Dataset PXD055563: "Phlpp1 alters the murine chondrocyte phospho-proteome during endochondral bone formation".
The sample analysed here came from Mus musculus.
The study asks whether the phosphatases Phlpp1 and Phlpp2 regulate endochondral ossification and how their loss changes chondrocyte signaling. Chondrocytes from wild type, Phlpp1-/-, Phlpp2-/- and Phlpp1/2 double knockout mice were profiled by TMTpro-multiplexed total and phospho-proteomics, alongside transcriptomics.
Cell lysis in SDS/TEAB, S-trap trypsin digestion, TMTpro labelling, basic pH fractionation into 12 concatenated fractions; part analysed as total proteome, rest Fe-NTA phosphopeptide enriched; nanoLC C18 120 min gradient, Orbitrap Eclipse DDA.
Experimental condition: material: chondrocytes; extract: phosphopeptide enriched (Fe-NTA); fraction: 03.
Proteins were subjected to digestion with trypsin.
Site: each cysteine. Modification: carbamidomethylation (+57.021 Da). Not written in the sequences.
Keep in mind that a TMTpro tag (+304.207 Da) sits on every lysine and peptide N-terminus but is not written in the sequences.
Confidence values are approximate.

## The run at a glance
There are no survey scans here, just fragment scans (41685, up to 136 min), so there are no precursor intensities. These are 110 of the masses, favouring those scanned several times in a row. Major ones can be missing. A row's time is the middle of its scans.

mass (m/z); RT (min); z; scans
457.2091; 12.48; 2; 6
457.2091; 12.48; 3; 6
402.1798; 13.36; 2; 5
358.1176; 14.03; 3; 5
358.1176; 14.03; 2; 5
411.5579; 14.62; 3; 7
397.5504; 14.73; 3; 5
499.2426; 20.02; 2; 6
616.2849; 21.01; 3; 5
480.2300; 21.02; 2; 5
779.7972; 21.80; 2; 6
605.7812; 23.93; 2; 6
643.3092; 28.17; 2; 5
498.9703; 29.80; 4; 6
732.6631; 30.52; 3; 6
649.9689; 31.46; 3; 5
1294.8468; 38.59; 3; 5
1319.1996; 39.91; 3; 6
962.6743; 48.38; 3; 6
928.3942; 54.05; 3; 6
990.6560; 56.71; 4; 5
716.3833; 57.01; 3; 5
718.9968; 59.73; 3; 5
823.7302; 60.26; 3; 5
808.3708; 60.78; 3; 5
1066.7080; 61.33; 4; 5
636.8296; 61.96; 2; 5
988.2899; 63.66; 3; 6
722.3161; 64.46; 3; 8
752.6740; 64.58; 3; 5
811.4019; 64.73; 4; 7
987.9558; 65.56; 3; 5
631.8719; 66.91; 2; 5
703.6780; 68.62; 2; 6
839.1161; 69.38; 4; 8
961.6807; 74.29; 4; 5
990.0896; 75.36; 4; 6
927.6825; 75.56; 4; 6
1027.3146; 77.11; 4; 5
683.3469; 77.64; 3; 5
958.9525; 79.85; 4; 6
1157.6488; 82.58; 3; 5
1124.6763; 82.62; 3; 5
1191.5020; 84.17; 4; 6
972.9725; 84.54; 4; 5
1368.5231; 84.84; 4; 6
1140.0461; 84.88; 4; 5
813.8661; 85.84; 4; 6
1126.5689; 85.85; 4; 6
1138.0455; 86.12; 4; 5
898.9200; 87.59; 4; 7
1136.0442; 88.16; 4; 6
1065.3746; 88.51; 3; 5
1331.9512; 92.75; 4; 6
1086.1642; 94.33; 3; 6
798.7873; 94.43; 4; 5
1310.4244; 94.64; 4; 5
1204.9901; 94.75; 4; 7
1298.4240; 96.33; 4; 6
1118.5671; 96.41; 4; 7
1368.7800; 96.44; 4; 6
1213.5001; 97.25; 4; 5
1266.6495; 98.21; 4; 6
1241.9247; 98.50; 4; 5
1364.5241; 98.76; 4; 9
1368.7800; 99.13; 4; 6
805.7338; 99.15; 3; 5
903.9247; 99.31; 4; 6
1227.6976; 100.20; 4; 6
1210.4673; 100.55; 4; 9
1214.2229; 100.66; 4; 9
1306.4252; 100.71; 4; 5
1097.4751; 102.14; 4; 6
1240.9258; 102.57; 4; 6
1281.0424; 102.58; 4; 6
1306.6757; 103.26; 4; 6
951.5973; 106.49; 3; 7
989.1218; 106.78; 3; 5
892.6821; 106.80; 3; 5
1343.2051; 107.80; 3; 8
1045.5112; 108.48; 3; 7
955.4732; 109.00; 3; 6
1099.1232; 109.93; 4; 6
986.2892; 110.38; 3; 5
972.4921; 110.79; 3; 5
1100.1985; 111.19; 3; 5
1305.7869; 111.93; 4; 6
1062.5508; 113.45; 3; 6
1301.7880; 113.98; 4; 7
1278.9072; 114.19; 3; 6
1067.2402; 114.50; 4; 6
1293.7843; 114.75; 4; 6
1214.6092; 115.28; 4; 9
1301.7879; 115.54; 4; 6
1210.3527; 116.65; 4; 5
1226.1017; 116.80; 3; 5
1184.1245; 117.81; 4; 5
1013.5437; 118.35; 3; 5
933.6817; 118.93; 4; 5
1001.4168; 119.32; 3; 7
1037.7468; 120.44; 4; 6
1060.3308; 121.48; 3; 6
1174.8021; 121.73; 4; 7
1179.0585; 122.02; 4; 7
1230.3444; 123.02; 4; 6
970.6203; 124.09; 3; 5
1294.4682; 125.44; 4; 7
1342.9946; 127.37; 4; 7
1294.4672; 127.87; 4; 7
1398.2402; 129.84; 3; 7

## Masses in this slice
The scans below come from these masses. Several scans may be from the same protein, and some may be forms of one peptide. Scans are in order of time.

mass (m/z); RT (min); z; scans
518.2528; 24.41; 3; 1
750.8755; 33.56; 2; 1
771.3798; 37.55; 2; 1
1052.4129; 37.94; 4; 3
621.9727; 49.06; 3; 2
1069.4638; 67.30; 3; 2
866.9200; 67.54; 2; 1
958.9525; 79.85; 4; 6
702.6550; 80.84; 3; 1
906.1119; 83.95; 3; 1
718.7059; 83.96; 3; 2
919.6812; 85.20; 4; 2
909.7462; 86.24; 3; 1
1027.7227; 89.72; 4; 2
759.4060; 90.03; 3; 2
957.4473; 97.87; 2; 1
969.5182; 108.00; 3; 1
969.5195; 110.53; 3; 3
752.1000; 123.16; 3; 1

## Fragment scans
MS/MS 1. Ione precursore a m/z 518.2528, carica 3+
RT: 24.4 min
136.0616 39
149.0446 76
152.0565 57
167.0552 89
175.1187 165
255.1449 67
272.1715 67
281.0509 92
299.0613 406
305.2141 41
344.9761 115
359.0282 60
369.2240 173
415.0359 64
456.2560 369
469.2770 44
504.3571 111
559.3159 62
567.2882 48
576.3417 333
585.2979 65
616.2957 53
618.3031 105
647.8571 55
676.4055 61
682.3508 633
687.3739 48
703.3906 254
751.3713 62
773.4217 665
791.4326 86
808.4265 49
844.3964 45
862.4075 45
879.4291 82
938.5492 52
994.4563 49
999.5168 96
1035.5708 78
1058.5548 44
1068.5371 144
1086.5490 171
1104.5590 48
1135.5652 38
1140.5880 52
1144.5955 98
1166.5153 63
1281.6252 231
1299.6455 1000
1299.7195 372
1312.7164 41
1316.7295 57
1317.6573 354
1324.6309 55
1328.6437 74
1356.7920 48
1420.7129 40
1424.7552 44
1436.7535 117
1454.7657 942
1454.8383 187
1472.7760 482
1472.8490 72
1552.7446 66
Best hit: RDQS[Phospho]PESPPR (very high, 99%)
From: Neuroendocrine secretory protein 55 (Gnas, Q9Z0F1)
Marked peaks:
175.12 y1
255.14 y2-NH3
272.17 y2
305.21 tag ion
369.22 y3
456.26 y4
559.32 b2-NH3
567.29 y5-H2O
576.34 b2
585.30 y5
676.41 a3
682.35 y6
687.37 b3-NH3
751.37 y7-H3PO4
773.42 b4-H3PO4
879.43 y8-H3PO4
994.46 y9-H3PO4
999.52 b6-H3PO4
1086.55 b7-H3PO4
1166.52 b7-H2O
1552.74 p

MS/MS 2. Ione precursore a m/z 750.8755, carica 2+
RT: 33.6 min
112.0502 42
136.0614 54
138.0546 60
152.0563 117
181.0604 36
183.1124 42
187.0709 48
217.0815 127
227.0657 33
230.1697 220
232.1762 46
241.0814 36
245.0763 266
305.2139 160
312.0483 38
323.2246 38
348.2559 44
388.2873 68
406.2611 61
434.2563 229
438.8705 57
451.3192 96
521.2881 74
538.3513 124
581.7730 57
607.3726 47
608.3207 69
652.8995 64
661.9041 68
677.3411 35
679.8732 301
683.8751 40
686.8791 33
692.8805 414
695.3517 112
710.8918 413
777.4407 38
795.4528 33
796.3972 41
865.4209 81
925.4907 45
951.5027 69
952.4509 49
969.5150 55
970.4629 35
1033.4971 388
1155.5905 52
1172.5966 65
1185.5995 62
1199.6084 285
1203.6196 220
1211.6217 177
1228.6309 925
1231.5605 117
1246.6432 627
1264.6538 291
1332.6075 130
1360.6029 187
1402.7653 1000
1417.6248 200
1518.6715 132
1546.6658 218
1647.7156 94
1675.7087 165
Best hit: ESSSTS[Phospho]SK (high, 90%)
From: Pro-interleukin-16 (Il16, O54824)
Marked peaks:
305.21 tag ion
406.26 a1
434.26 b1
451.32 y1
521.29 b2
538.35 y2
607.37 y3-H3PO4
608.32 b3
677.34 b4-H2O
695.35 b4
795.45 y5-H3PO4
796.40 b5
865.42 b6-H3PO4
952.45 b7-H3PO4
969.52 y7-H3PO4

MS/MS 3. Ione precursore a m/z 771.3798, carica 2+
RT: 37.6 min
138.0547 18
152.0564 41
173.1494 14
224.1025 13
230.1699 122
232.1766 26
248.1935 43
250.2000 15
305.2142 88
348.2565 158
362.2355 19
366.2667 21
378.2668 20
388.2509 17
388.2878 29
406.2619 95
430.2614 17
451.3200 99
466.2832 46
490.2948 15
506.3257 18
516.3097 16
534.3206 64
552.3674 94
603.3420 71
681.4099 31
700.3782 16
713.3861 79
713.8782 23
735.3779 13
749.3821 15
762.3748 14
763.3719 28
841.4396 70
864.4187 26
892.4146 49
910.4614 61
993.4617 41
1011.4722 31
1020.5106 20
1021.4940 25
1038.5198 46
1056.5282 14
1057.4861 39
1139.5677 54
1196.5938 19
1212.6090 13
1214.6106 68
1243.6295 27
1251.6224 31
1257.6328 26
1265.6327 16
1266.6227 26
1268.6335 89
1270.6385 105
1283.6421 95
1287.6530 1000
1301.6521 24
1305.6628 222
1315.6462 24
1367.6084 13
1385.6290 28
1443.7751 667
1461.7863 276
Best hit: TQS[Phospho]CETK (very high, 99%)
From: Pro-interleukin-16 (Il16, O54824)
Marked peaks:
305.21 tag ion
378.27 a1
406.26 b1
451.32 y1
506.33 a2
516.31 b2-H2O
534.32 b2
552.37 y2
603.34 b3-H3PO4
681.41 y3
762.37 p-H2O^2
763.37 b4-H3PO4
841.44 y4
892.41 b5-H3PO4
910.46 y5-H3PO4
993.46 b6-H3PO4
1038.52 y6-H3PO4

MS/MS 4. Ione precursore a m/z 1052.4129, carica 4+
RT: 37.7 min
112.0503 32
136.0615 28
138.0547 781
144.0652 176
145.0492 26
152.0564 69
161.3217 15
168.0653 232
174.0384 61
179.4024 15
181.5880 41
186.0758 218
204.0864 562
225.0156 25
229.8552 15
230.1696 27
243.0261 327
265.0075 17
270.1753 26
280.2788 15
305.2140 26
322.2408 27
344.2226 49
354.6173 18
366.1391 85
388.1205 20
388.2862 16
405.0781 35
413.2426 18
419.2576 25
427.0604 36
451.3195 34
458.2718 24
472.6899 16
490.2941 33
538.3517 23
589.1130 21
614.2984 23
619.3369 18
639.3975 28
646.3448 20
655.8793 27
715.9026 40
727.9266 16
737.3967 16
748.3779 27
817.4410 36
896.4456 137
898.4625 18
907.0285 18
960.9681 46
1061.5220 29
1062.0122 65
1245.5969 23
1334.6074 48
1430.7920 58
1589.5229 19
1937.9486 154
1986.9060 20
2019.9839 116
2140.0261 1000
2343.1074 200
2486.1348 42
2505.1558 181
Best hit: no peptide assigned

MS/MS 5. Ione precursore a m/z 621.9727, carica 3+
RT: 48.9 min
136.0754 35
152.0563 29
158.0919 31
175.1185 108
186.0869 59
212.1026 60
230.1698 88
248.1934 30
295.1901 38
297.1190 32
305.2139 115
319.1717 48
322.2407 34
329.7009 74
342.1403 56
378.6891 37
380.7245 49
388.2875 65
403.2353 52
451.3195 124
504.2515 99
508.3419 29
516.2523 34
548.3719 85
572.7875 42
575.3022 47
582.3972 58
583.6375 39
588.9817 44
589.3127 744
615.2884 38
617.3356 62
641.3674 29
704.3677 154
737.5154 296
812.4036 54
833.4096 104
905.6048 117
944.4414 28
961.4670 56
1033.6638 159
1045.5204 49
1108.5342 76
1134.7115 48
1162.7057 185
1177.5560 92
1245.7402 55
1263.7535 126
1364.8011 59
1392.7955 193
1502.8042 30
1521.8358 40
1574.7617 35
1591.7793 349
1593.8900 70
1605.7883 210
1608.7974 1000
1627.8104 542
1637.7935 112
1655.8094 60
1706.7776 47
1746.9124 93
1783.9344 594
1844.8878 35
Best hit: QRS[Phospho]FQESLGQGSR (very high, 99%)
From: Prickle-like protein 2 (Prickle2, Q80Y24)
Marked peaks:
158.09 y1-NH3
175.12 y1
295.19 b2^2
305.21 tag ion
319.17 y3
329.70 b3-H3PO4^2
378.69 b3^2
403.24 b4-H3PO4^2
504.25 y5
516.25 b5^2
575.30 b7-H3PO4^2
589.31 p-H3PO4^3
615.29 b7-H2O^2
617.34 y6
704.37 y7
833.41 y8
944.44 y9-NH3
961.47 y9
1108.53 y10
1177.56 y11-H3PO4

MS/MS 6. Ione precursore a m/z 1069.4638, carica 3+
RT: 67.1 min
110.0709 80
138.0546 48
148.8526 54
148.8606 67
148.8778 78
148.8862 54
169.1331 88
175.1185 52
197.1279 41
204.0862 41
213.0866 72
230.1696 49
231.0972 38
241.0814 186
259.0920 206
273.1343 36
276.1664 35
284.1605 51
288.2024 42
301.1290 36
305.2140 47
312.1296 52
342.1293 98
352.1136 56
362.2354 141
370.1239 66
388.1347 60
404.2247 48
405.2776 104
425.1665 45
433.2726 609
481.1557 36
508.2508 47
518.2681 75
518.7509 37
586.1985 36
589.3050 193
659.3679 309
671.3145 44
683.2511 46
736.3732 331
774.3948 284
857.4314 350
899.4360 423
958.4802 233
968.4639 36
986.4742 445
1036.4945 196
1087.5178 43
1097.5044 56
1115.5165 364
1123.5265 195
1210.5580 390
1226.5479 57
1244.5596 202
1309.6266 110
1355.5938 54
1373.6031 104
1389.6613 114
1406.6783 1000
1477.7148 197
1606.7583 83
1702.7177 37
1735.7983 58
Best hit: GAPEDT[Phospho]EEEEEEAPVSSHYFANQTR (very high, 99%)
From: RecQ-like DNA helicase BLM (Blm, O88700)
Marked peaks:
110.07 immonium H
169.13 internal-PV-CO
175.12 y1
197.13 internal-PV
231.10 internal-EE-CO
241.08 internal-EE-H2O
259.09 internal-EE
273.13 internal-HY-CO
276.17 y2
284.16 internal-PVS
301.13 internal-HY
305.21 tag ion
312.13 internal-SSH
342.13 internal-PED
362.24 b1
370.12 internal-EEE-H2O
388.13 internal-EEE
404.22 y3
405.28 a2
433.27 b2
508.25 internal-PVSSH
518.27 y4
518.75 y8^2
589.31 y5
659.37 b4
671.31 internal-PVSSHY
736.37 y6
774.39 b5
857.43 b6-H3PO4
899.44 y7
986.47 b7-H3PO4
1036.49 y8
1115.52 b8-H3PO4
1123.53 y9
1210.56 y10
1244.56 b9-H3PO4
1309.63 y11
1373.60 b10-H3PO4
1389.66 y12-NH3
1406.68 y12
1477.71 y13
1606.76 y14
1702.72 b13-H3PO4
1735.80 y15

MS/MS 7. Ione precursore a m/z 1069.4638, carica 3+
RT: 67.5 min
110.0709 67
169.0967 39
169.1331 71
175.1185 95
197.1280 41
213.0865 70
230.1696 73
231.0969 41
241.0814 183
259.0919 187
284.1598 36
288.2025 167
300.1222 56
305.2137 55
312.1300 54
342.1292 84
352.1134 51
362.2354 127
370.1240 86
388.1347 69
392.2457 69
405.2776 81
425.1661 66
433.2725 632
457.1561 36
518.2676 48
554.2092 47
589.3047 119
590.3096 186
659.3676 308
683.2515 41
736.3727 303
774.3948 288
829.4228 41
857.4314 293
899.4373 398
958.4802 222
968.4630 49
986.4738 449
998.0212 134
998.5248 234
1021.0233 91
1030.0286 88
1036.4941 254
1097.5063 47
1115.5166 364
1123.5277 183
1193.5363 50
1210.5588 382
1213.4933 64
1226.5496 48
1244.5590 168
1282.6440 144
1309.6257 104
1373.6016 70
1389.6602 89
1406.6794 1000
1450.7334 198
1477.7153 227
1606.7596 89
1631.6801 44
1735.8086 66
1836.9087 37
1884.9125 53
The same precursor as scan 6 and at about the same time. The peaks in common include scan 6's y8, y9, y10, y11, y12, y13, y14 and y15.
Best hit: GAPEDT[Phospho]EEEEEEAPVSSHYFANQTR (very high, 99%)
From: RecQ-like DNA helicase BLM (Blm, O88700)
Marked peaks:
110.07 immonium H
169.10 internal-AP
169.13 internal-PV-CO
175.12 y1
197.13 internal-PV
231.10 internal-EE-CO
241.08 internal-EE-H2O
259.09 internal-EE
284.16 internal-PVS
305.21 tag ion
312.13 internal-SSH
342.13 internal-PED
362.24 b1
370.12 internal-EEE-H2O
388.13 internal-EEE
405.28 a2
433.27 b2
518.27 y4
589.30 y5
659.37 b4
736.37 y6
774.39 b5
857.43 b6-H3PO4
899.44 y7
986.47 b7-H3PO4
1036.49 y8
1115.52 b8-H3PO4
1123.53 y9
1193.54 y10-NH3
1210.56 y10
1213.49 b8
1244.56 b9-H3PO4
1309.63 y11
1373.60 b10-H3PO4
1389.66 y12-NH3
1406.68 y12
1477.72 y13
1606.76 y14
1631.68 b12-H3PO4
1735.81 y15

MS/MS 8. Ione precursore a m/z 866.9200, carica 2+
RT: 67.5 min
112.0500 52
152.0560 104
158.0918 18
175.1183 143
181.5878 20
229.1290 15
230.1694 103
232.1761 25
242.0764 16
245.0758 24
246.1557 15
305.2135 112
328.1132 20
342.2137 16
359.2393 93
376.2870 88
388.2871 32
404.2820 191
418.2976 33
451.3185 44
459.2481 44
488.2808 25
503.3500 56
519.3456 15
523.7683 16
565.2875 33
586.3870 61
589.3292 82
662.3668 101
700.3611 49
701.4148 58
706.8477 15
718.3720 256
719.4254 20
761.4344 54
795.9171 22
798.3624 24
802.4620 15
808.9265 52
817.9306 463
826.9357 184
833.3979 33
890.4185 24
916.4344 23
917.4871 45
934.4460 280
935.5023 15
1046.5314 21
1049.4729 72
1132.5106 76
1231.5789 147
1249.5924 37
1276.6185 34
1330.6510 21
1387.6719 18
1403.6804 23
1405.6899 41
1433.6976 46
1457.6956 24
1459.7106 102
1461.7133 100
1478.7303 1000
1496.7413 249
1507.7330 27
Best hit: VVT[Phospho]DTDETELAR (very high, 99%)
From: Eukaryotic translation initiation factor 2 subunit 1 (Eif2s1, Q6ZWX6)
Marked peaks:
158.09 y1-NH3
175.12 y1
229.13 y2-NH3
245.08 internal-DE
246.16 y2
305.21 tag ion
342.21 y3-NH3
359.24 y3
376.29 a1
404.28 b1
488.28 y4
503.35 b2
586.39 b3-H3PO4
589.33 y5
700.36 y6-H2O
701.41 b4-H3PO4
718.37 y6
802.46 b5-H3PO4
817.93 p-H3PO4^2
833.40 y7
916.43 y8-H2O
917.49 b6-H3PO4
934.45 y8
1046.53 b7-H3PO4
1049.47 y9
1132.51 y10-H3PO4
1231.58 y11-H3PO4
1276.62 b9-H3PO4

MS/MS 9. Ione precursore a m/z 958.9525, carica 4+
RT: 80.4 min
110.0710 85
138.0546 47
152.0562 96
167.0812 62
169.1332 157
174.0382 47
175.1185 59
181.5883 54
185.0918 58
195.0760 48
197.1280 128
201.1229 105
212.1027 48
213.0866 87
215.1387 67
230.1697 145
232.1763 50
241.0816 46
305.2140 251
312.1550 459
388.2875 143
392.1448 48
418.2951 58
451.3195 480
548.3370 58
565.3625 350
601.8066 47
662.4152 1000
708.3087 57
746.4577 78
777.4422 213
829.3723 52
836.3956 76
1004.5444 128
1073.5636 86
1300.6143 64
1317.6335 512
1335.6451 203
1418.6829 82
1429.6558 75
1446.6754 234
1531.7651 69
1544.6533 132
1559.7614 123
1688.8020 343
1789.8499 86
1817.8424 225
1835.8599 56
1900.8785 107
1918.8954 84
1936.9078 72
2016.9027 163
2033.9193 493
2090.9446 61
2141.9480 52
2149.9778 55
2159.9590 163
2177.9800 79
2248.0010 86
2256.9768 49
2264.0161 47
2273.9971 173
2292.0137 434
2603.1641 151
Best hit: REREES[Phospho]EDELEETNGSNPVDIEIDPNK at M+1 (high, 90%)
From: REST corepressor 1 (Rcor1, Q8CFE3)
Marked peaks:
169.13 internal-PV-CO
185.09 internal-DP-CO
197.13 internal-PV
212.10 internal-NP
213.09 internal-DP
305.21 tag ion
312.16 internal-PVD
451.32 y1
548.34 y2-NH3
565.36 y2
601.81 b7-H3PO4^2
662.42 y3
708.31 b8^2
746.46 b3
777.44 y4
829.37 b10^2
1004.54 b5
1073.56 b6-H3PO4
1317.63 b8-H3PO4
1446.68 b9-H3PO4
1544.65 b9
1559.76 b10-H3PO4
1688.80 b11-H3PO4
1817.84 b12-H3PO4
1918.90 b13-H3PO4

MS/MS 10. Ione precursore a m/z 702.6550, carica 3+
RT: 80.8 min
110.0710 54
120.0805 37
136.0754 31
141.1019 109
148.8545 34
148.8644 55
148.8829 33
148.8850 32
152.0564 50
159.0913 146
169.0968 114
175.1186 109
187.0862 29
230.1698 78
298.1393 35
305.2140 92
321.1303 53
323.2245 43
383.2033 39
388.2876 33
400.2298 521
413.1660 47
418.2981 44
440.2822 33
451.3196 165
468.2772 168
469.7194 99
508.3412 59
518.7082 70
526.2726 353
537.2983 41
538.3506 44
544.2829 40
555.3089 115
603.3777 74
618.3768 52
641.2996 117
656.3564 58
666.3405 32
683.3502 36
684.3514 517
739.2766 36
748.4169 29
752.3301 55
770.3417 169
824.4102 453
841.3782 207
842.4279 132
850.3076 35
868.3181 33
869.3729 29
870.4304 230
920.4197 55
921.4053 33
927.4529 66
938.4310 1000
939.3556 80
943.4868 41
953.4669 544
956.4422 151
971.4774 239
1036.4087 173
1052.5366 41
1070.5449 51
Best hit: YSEWTVPAEDGS[Phospho]PGAR (very high, 99%)
From: RecQ-like DNA helicase BLM (Blm, O88700)
Marked peaks:
136.08 immonium Y
141.10 internal-PA-CO
159.09 immonium W
169.10 internal-PA
175.12 y1
298.14 internal-PAE
305.21 tag ion
383.20 y4-NH3
400.23 y4
413.17 internal-PAED
440.28 a1
468.28 b1
469.72 y10-H3PO4^2
518.71 y10^2
526.27 y6-H3PO4
537.30 b2-H2O
555.31 b2
641.30 y7-H3PO4
656.36 a3
666.34 b3-H2O
684.35 b3
739.28 y7
770.34 y8-H3PO4
841.38 y9-H3PO4
850.31 y8-H2O
868.32 y8
870.43 b4
938.43 y10-H3PO4
939.36 y9
943.49 a5
953.47 b5-H2O
971.48 b5
1036.41 y10
1052.54 b6-H2O
1070.54 b6

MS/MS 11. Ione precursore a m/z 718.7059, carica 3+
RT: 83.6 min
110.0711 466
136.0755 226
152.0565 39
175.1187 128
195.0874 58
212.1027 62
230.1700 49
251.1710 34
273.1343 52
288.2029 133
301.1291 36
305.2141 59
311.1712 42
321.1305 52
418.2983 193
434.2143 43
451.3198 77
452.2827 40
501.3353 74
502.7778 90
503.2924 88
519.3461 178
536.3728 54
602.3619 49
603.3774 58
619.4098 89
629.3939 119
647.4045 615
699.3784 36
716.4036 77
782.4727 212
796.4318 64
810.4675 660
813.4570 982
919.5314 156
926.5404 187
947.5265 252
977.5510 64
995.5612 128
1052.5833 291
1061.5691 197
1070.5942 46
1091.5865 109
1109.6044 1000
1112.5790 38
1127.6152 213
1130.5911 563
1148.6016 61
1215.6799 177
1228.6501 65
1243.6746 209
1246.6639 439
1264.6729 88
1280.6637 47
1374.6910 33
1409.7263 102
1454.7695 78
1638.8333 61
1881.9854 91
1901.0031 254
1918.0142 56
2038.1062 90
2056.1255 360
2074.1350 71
Best hit: LTQYHGGS[Phospho]LPNVSQLR (very high, 99%)
From: CREB-regulated transcription coactivator 3 (Crtc3, Q91X84)
Marked peaks:
110.07 immonium H
136.08 immonium Y
175.12 y1
195.09 internal-HG
212.10 internal-PN
273.13 internal-YH-CO
288.20 y2
301.13 internal-YH
305.21 tag ion
311.17 internal-PNV
418.30 b1
501.34 b2-H2O
502.78 b6^2
503.29 y4
519.35 b2
602.36 y5
619.41 a3
629.39 b3-H2O
647.40 b3
699.38 y6-NH3
716.40 y6
782.47 a4
796.43 y7-NH3
810.47 b4
813.46 y7
919.53 a5
926.54 y8
947.53 b5
995.56 y9-H3PO4
1052.58 y10-H3PO4
1061.57 b7
1109.60 y11-H3PO4
1130.59 b8-H3PO4
1243.67 b9-H3PO4
1246.66 y12-H3PO4
1409.73 y13-H3PO4
1454.77 b11-H3PO4
1638.83 y15-H3PO4

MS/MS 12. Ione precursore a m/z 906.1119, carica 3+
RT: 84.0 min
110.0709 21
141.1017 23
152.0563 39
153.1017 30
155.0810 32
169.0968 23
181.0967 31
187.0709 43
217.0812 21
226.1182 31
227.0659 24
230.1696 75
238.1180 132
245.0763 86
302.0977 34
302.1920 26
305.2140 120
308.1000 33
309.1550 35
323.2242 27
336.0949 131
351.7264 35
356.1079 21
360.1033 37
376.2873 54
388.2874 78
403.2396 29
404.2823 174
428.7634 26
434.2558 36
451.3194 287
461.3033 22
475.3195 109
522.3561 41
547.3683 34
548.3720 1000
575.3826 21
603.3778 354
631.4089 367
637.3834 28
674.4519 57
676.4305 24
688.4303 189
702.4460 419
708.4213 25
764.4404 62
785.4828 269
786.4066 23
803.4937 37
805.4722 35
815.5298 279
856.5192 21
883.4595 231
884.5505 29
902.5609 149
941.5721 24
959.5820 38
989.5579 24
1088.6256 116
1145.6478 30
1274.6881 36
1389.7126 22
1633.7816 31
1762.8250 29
Best hit: LGQVPPGES[Phospho]VT[Phospho]AM[Oxidation]ELEFK (low, 40%); or ESQREREGPEGAEGNT[Phospho]GPK (very low, 20%)
From: Receptor-type tyrosine-protein phosphatase F (Ptprf, A2A8L5), if the peptide is right
Marked peaks (top candidate):
305.21 tag ion
451.32 y1
475.32 b2
575.38 a3
603.38 b3
674.45 a4
702.45 b4

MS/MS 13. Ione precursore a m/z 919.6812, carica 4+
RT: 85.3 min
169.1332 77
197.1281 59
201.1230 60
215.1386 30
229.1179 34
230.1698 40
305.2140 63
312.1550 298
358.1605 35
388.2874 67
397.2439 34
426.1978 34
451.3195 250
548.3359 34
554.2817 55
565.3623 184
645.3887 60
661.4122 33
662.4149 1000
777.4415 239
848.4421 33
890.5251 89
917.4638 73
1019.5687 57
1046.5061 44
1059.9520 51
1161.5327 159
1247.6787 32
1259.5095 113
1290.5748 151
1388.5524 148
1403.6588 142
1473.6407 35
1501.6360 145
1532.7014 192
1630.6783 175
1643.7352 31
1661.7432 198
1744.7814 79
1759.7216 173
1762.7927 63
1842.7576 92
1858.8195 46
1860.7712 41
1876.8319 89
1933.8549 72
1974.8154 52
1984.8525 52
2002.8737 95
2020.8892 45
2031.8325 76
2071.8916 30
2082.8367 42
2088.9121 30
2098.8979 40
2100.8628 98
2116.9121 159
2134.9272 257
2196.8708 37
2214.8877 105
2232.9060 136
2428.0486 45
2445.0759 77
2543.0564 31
Best hit: EREES[Phospho]EDELEETNGSNPVDIEIDPNK (very high, 99%)
From: REST corepressor 1 (Rcor1, Q8CFE3)
Marked peaks:
169.13 internal-PV-CO
197.13 internal-PV
201.12 internal-DI-CO
229.12 internal-DI
305.21 tag ion
312.16 internal-PVD
358.16 internal-DEL
426.20 internal-NPVD
451.32 y1
548.34 y2-NH3
554.28 internal-PVDIE
565.36 y2
645.39 y3-NH3
662.41 y3
777.44 y4
848.44 b4
890.53 y5
917.46 b5-H3PO4
1019.57 y6
1046.51 b6-H3PO4
1161.53 b7-H3PO4
1247.68 y8
1259.51 b7
1290.57 b8-H3PO4
1388.55 b8
1403.66 b9-H3PO4
1473.64 a9
1501.64 b9
1532.70 b10-H3PO4
1630.68 b10
1661.74 b11-H3PO4
1759.72 b11
1762.79 b12-H3PO4
1842.76 b12-H2O
1860.77 b12
1876.83 b13-H3PO4
1933.85 b14-H3PO4
1974.82 b13
2020.89 b15-H3PO4
2031.83 b14
2100.86 b15-H2O
2134.93 b16-H3PO4
2214.89 b16-H2O
2232.91 b16

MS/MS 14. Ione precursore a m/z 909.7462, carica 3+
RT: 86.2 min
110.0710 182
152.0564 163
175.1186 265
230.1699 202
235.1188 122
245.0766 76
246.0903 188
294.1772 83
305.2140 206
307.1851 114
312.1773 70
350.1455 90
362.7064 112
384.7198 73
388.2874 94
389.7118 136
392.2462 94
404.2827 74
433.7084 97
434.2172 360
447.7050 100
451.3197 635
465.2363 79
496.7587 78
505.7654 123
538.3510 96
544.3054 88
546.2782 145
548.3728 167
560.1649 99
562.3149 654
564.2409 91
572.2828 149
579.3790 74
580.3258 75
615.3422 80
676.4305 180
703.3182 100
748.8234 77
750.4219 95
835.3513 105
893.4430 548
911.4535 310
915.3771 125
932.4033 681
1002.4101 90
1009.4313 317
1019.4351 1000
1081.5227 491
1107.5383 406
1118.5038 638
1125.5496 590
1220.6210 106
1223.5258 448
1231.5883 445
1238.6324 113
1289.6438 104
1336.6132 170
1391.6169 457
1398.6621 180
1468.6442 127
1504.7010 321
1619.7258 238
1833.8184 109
Best hit: STS[Phospho]PHDVDLCLVSPCEFSHR (moderate, 80%); or ST[Phospho]SPHDVDLCLVSPCEFSHR (very low, 15%)
From: Microtubule-associated protein 1S (Map1s, Q8C052)
Marked peaks (top candidate):
110.07 immonium H
175.12 y1
235.12 internal-PH
305.21 tag ion
312.18 y2
350.15 internal-PHD
392.25 b1
447.71 b5^2
505.77 b7-H3PO4^2
546.28 y4
562.31 b3-H3PO4
564.24 internal-PHDVD
748.82 b10^2
835.35 y6
911.45 b6-H3PO4
915.38 y7-NH3
932.40 y7
1002.41 y8-NH3
1009.43 b6
1019.44 y8
1118.50 y9
1125.55 b8-H3PO4
1223.53 b8
1231.59 y10
1238.63 b9-H3PO4
1336.61 b9
1391.62 y11
1398.66 b10-H3PO4
1504.70 y12
1619.73 y13
1833.82 y15

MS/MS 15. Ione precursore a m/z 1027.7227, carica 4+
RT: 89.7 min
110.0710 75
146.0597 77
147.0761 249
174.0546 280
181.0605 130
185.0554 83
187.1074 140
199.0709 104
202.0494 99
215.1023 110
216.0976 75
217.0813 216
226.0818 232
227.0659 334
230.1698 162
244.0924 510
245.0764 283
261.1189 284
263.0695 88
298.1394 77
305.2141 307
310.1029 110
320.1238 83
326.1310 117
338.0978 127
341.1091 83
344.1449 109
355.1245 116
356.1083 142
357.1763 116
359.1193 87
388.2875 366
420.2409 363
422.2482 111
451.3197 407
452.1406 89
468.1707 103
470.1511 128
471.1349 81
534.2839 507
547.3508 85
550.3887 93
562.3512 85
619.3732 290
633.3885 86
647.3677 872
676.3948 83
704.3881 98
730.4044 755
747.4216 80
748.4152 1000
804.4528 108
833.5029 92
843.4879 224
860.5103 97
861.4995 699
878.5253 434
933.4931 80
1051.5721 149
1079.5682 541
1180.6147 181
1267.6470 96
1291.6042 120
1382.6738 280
Best hit: DNLTLW[Dioxidation]TSDM[Oxidation]QGDGEEQNKEALQDVEDENQ (low, 40%)
From: 14-3-3 protein epsilon (Ywhae, P62259), if the peptide is right
Marked peaks:
147.08 y1
187.11 internal-DV-CO
215.10 internal-DV
217.08 internal-ED-CO
227.07 internal-ED-H2O
244.09 y2-NH3
245.08 internal-ED
261.12 y2
263.07 internal-DM[Oxidation]
305.21 tag ion
320.12 internal-W[Dioxidation]T
341.11 internal-DEN-H2O
344.14 internal-DVE
357.18 internal-LQD
359.12 internal-DEN
420.24 b1
534.28 b2
547.35 internal-NK
562.35 internal-KE
619.37 a3
633.39 internal-KEA
647.37 b3
676.39 internal-NKE
730.40 b4-H2O
748.42 b4
804.45 internal-EQNK
833.50 a5
843.49 b5-H2O
861.50 b5
1051.57 a6
1079.57 b6
1180.61 b7
1267.65 b8
1382.67 b9

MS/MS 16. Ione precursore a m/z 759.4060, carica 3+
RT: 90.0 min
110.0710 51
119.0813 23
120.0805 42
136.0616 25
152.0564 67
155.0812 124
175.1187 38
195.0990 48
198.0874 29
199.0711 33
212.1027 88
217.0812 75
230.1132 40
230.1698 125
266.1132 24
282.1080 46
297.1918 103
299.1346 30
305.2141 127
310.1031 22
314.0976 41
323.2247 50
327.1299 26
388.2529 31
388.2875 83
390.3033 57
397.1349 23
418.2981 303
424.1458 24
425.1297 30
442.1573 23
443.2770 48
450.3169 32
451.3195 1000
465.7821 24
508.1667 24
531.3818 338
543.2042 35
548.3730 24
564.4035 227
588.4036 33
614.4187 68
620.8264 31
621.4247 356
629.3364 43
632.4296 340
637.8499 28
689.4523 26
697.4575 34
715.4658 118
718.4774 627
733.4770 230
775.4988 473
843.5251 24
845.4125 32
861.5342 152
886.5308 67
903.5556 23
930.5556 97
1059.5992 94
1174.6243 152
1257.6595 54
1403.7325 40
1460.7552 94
Best hit: LLTTQS[Phospho]EDTQGPGLK (very high, 99%)
From: Pro-interleukin-16 (Il16, O54824)
Marked peaks:
155.08 internal-GP
199.07 internal-DT-H2O
212.10 internal-GPG
217.08 internal-DT
230.11 internal-TQ
305.21 tag ion
388.25 y5^2
390.30 a1
418.30 b1
451.32 y1
531.38 b2
564.40 y2
614.42 b3-H2O
621.42 y3
632.43 b3
715.47 b4-H2O
718.48 y4
733.48 b4
775.50 y5
843.53 b5-H2O
861.53 b5
886.53 y6-NH3
903.56 y6
930.56 b6-H3PO4
1059.60 b7-H3PO4
1174.62 b8-H3PO4
1403.73 b10-H3PO4
1460.76 b11-H3PO4

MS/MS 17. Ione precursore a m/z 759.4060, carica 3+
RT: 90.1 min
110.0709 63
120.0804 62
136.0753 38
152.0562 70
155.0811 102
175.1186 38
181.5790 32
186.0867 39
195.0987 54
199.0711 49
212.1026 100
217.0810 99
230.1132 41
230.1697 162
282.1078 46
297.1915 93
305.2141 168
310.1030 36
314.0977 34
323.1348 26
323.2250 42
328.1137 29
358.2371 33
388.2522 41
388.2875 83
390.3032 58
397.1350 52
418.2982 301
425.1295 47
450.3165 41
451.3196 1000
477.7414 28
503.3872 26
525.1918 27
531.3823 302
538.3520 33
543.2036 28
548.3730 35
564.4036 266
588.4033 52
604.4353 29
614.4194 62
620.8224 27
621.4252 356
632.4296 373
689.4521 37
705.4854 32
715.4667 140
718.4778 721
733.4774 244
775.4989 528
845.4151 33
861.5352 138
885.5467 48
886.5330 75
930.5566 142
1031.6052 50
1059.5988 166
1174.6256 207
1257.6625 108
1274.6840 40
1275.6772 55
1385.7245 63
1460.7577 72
Same precursor as scan 16 and at about the same time. Recurring here: that scan's b4, b5, y1, y2, y3, y4, y5 and y5^2.
Best hit: LLTTQS[Phospho]EDTQGPGLK (very high, 99%)
From: Pro-interleukin-16 (Il16, O54824)
Marked peaks:
155.08 internal-GP
186.09 internal-QG
199.07 internal-DT-H2O
212.10 internal-GPG
217.08 internal-DT
230.11 internal-TQ
305.21 tag ion
388.25 y5^2
390.30 a1
418.30 b1
451.32 y1
503.39 a2
531.38 b2
564.40 y2
604.44 a3
614.42 b3-H2O
621.43 y3
632.43 b3
705.49 a4
715.47 b4-H2O
718.48 y4
733.48 b4
775.50 y5
861.54 b5
886.53 y6-NH3
930.56 b6-H3PO4
1059.60 b7-H3PO4
1174.63 b8-H3PO4
1275.68 b9-H3PO4
1460.76 b11-H3PO4

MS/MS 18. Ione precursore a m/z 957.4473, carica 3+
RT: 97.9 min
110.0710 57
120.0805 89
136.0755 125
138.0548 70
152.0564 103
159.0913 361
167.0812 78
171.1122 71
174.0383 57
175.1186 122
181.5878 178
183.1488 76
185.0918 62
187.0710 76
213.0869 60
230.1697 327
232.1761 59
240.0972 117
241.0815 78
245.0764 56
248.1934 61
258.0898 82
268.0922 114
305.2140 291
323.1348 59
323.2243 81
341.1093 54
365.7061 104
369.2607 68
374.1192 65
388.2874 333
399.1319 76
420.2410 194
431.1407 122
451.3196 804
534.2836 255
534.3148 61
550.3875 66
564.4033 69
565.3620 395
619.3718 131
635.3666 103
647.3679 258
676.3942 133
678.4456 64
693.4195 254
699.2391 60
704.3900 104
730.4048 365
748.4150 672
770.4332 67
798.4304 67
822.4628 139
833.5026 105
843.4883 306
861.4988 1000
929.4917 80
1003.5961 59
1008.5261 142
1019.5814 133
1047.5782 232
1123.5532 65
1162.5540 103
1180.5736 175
Best hit: DNLTLWTS[Phospho]DMQGDGEEQNK at M+1 (low, 55%); or DNLTLWT[Phospho]SDMQGDGEEQNK at M+1 (low, 40%)
From: 14-3-3 protein epsilon (Ywhae, P62259)
Marked peaks (top candidate):
159.09 immonium W
187.07 internal-GE
305.21 tag ion
420.24 b1
431.14 internal-DGEE
451.32 y1
534.28 b2
565.36 y2
619.37 a3
647.37 b3
676.39 y3-NH3
693.42 y3
730.40 b4-H2O
748.42 b4
822.46 y4
833.50 a5
843.49 b5-H2O
861.50 b5
1008.53 y6
1019.58 a6
1047.58 b6
1123.55 y7
1162.55 y8-H2O
1180.57 y8

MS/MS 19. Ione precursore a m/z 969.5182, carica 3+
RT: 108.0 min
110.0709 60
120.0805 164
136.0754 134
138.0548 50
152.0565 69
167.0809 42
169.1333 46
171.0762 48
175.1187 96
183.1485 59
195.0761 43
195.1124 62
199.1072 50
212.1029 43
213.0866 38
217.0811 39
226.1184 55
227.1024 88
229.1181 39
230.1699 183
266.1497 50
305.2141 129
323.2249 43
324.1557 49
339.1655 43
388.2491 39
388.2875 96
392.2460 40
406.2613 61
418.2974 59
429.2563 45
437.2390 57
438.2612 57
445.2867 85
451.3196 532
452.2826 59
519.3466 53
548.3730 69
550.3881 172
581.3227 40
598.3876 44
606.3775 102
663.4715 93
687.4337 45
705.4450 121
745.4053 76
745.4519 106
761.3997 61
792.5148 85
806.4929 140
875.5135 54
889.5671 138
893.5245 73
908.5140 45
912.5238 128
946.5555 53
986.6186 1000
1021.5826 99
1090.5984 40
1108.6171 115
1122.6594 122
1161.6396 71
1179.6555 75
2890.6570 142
Best hit: TLSVTSAGSALS[Phospho]CSTIPPELVK (moderate, 80%); or TLSVTSAGSALSCS[Phospho]TIPPELVK (very low, 10%); or TLSVTSAGSALSCST[Phospho]IPPELVK (very low, 5%)
From: Serine/threonine-protein kinase RIO2 (Riok2, Q9CQS5)
Marked peaks (top candidate):
195.11 internal-PP
199.11 internal-PE-CO
227.10 internal-PE
305.21 tag ion
324.16 internal-PPE
388.25 y4-NH3^2
406.26 b1
437.24 internal-IPPE
445.29 y5^2
451.32 y1
519.35 b2
550.39 y2
606.38 b3
663.47 y3
687.43 b4-H2O
705.45 b4
792.51 y4
806.49 b5
875.51 b6-H2O
889.57 y5
893.52 b6
946.56 b7-H2O
986.62 y6
1021.58 b8
1090.60 b9-H2O
1108.62 b9
1161.64 b10-H2O
1179.66 b10

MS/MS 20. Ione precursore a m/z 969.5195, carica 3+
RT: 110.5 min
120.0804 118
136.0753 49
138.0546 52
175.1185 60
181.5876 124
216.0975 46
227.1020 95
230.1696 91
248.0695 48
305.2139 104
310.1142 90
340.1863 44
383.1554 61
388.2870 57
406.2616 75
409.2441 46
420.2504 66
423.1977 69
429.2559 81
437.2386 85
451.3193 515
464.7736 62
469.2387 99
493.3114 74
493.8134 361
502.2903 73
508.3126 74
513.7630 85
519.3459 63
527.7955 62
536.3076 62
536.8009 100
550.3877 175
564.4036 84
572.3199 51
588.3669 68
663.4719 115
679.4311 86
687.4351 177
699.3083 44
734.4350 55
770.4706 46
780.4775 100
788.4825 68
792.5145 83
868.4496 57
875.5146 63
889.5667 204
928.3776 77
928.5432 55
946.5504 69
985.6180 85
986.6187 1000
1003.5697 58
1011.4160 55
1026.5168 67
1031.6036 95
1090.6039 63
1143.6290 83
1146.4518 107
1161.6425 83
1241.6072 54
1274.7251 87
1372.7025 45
Best hit: TLS[Phospho]VTSAGSALSCSTIPPELVK (high, 95%)
From: Serine/threonine-protein kinase RIO2 (Riok2, Q9CQS5)
Marked peaks:
216.10 internal-SAG
227.10 internal-PE
248.07 internal-SC
305.21 tag ion
340.19 internal-PEL
406.26 b1
409.24 internal-TIPP
437.24 internal-IPPE
451.32 y1
493.81 y6^2
519.35 b2
536.31 internal-PPELV
550.39 y2
588.37 b3-H3PO4
663.47 y3
687.44 b4-H3PO4
788.48 b5-H3PO4
792.51 y4
868.45 b5-H2O
875.51 b6-H3PO4
889.57 y5
946.55 b7-H3PO4
986.62 y6
1003.57 b8-H3PO4
1026.52 b7-H2O
1090.60 b9-H3PO4
1161.64 b10-H3PO4
1241.61 b10-H2O
1274.73 b11-H3PO4
1372.70 b11

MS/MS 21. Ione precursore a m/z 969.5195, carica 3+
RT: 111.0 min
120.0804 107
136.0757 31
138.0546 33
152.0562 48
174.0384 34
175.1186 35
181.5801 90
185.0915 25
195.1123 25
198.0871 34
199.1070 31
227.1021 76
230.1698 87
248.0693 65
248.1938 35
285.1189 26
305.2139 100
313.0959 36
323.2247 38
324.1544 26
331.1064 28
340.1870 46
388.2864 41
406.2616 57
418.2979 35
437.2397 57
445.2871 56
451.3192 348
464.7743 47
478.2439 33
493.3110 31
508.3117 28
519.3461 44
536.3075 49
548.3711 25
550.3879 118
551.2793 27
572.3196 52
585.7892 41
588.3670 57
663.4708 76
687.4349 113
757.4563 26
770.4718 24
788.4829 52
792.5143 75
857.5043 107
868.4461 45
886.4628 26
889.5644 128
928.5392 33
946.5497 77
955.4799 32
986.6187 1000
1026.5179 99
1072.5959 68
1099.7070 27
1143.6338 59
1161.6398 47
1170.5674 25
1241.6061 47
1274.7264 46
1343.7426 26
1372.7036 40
Same precursor as scan 20 and at about the same time. The peaks in common include scan 20's b2, b11, y1, y2, y3, y4, y5 and y6.
Best hit: TLS[Phospho]VTSAGSALSCSTIPPELVK (very high, 98%)
From: Serine/threonine-protein kinase RIO2 (Riok2, Q9CQS5)
Marked peaks:
195.11 internal-PP
199.11 internal-PE-CO
227.10 internal-PE
248.07 internal-SC
305.21 tag ion
324.15 internal-PPE
340.19 internal-PEL
406.26 b1
437.24 internal-IPPE
445.29 y5^2
451.32 y1
519.35 b2
536.31 internal-PPELV
550.39 y2
588.37 b3-H3PO4
663.47 y3
687.43 b4-H3PO4
788.48 b5-H3PO4
792.51 y4
868.45 b5-H2O
886.46 b5
889.56 y5
946.55 b7-H3PO4
955.48 b6-H2O
986.62 y6
1026.52 b7-H2O
1099.71 y7
1161.64 b10-H3PO4
1170.57 b9-H2O
1241.61 b10-H2O
1274.73 b11-H3PO4
1372.70 b11

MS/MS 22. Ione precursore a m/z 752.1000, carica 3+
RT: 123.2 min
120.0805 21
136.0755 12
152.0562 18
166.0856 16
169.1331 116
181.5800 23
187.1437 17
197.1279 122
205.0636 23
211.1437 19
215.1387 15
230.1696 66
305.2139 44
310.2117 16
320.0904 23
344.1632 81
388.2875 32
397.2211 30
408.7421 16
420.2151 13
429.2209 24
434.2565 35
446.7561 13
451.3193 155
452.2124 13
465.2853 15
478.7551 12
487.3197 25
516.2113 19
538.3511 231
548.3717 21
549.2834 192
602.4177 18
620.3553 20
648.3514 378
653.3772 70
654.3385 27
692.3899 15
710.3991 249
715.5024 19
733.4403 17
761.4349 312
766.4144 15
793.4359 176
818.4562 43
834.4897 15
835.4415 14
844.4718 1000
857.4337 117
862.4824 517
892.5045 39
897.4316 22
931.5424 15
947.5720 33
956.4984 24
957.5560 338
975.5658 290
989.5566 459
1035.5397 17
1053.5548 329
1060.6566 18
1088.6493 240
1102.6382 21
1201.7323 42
Best hit: EDVLTLLLPVM[Oxidation]GDSK (very high, 99%)
From: 26S proteasome non-ATPase regulatory subunit 2 (Psmd2, Q8VDM4)
Marked peaks:
169.13 internal-PV-CO
187.14 internal-LT-CO
197.13 internal-PV
205.06 internal-M[Oxidation]G
211.14 internal-LP
215.14 internal-LT
305.21 tag ion
310.21 internal-LPV
320.09 internal-M[Oxidation]GD
344.16 internal-PVM[Oxidation]
397.22 y5-CH4SO^2
420.22 y5-H2O^2
429.22 y5^2
434.26 b1
446.76 y6-CH4SO^2
451.32 y1
478.76 y6^2
516.21 internal-PVM[Oxidation]GD
538.35 y2
549.28 b2
620.36 a3
648.35 b3
653.38 y3
692.39 y4-H2O
710.40 y4
733.44 a4
761.43 b4
793.44 y5-CH4SO
834.49 a5
844.47 b5-H2O
857.43 y5
862.48 b5
892.50 y6-CH4SO
947.57 a6
956.50 y6
957.56 b6-H2O
975.57 b6
989.56 y7-CH4SO
1035.54 y7-H2O
1053.55 y7
1060.66 a7
1088.65 b7
1102.64 y8-CH4SO
1201.73 b8

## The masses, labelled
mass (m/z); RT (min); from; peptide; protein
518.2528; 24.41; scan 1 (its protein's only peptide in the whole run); RDQS[Phospho]PESPPR; Gnas (rests on one peptide)
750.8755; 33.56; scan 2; ESSSTS[Phospho]SK; Il16
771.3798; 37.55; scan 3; TQS[Phospho]CETK; Il16
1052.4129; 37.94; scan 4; no label; -
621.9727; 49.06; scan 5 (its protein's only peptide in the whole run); QRS[Phospho]FQESLGQGSR; Prickle2 (rests on one peptide)
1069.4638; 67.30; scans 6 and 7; GAPEDT[Phospho]EEEEEEAPVSSHYFANQTR; Blm
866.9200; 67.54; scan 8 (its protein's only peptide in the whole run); VVT[Phospho]DTDETELAR; Eif2s1 (rests on one peptide)
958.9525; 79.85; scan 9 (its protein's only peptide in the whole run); REREES[Phospho]EDELEETNGSNPVDIEIDPNK at M+1; Rcor1 (rests on one peptide)
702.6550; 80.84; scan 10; YSEWTVPAEDGS[Phospho]PGAR; Blm
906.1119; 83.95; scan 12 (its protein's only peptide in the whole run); LGQVPPGES[Phospho]VT[Phospho]AM[Oxidation]ELEFK (only a guess); Ptprf, if the peptide is right (rests on one peptide)
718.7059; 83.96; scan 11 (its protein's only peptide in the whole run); LTQYHGGS[Phospho]LPNVSQLR; Crtc3 (rests on one peptide)
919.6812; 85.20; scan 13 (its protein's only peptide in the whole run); EREES[Phospho]EDELEETNGSNPVDIEIDPNK; Rcor1 (rests on one peptide)
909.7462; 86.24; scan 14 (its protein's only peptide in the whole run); STS[Phospho]PHDVDLCLVSPCEFSHR (site uncertain); Map1s (rests on one peptide)
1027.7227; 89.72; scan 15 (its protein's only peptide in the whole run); DNLTLW[Dioxidation]TSDM[Oxidation]QGDGEEQNKEALQDVEDENQ (only a guess); Ywhae, if the peptide is right (rests on one peptide)
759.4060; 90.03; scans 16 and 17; LLTTQS[Phospho]EDTQGPGLK; Il16
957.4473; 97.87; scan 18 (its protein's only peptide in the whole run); DNLTLWTS[Phospho]DMQGDGEEQNK at M+1 (site uncertain); Ywhae (rests on one peptide)
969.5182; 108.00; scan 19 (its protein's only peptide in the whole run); TLSVTSAGSALS[Phospho]CSTIPPELVK (site uncertain); Riok2 (rests on one peptide)
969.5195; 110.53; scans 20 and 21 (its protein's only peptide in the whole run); TLS[Phospho]VTSAGSALSCSTIPPELVK; Riok2 (rests on one peptide)
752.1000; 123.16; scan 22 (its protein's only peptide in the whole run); EDVLTLLLPVM[Oxidation]GDSK; Psmd2 (rests on one peptide)

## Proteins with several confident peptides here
- Scans 2, 3, 16 and 17: 3 peptides of Pro-interleukin-16 (Il16, O54824). These scans cover residues 105-112, 937-951 and 965-971 of its 1322 residues.
- Scans 6, 7 and 10: 2 peptides of RecQ-like DNA helicase BLM (Blm, O88700). These scans cover residues 1290-1330 of its 1416 residues.
- Scans 9 and 13: 2 peptides of REST corepressor 1 (Rcor1, Q8CFE3). These scans cover residues 249-275 of its 480 residues.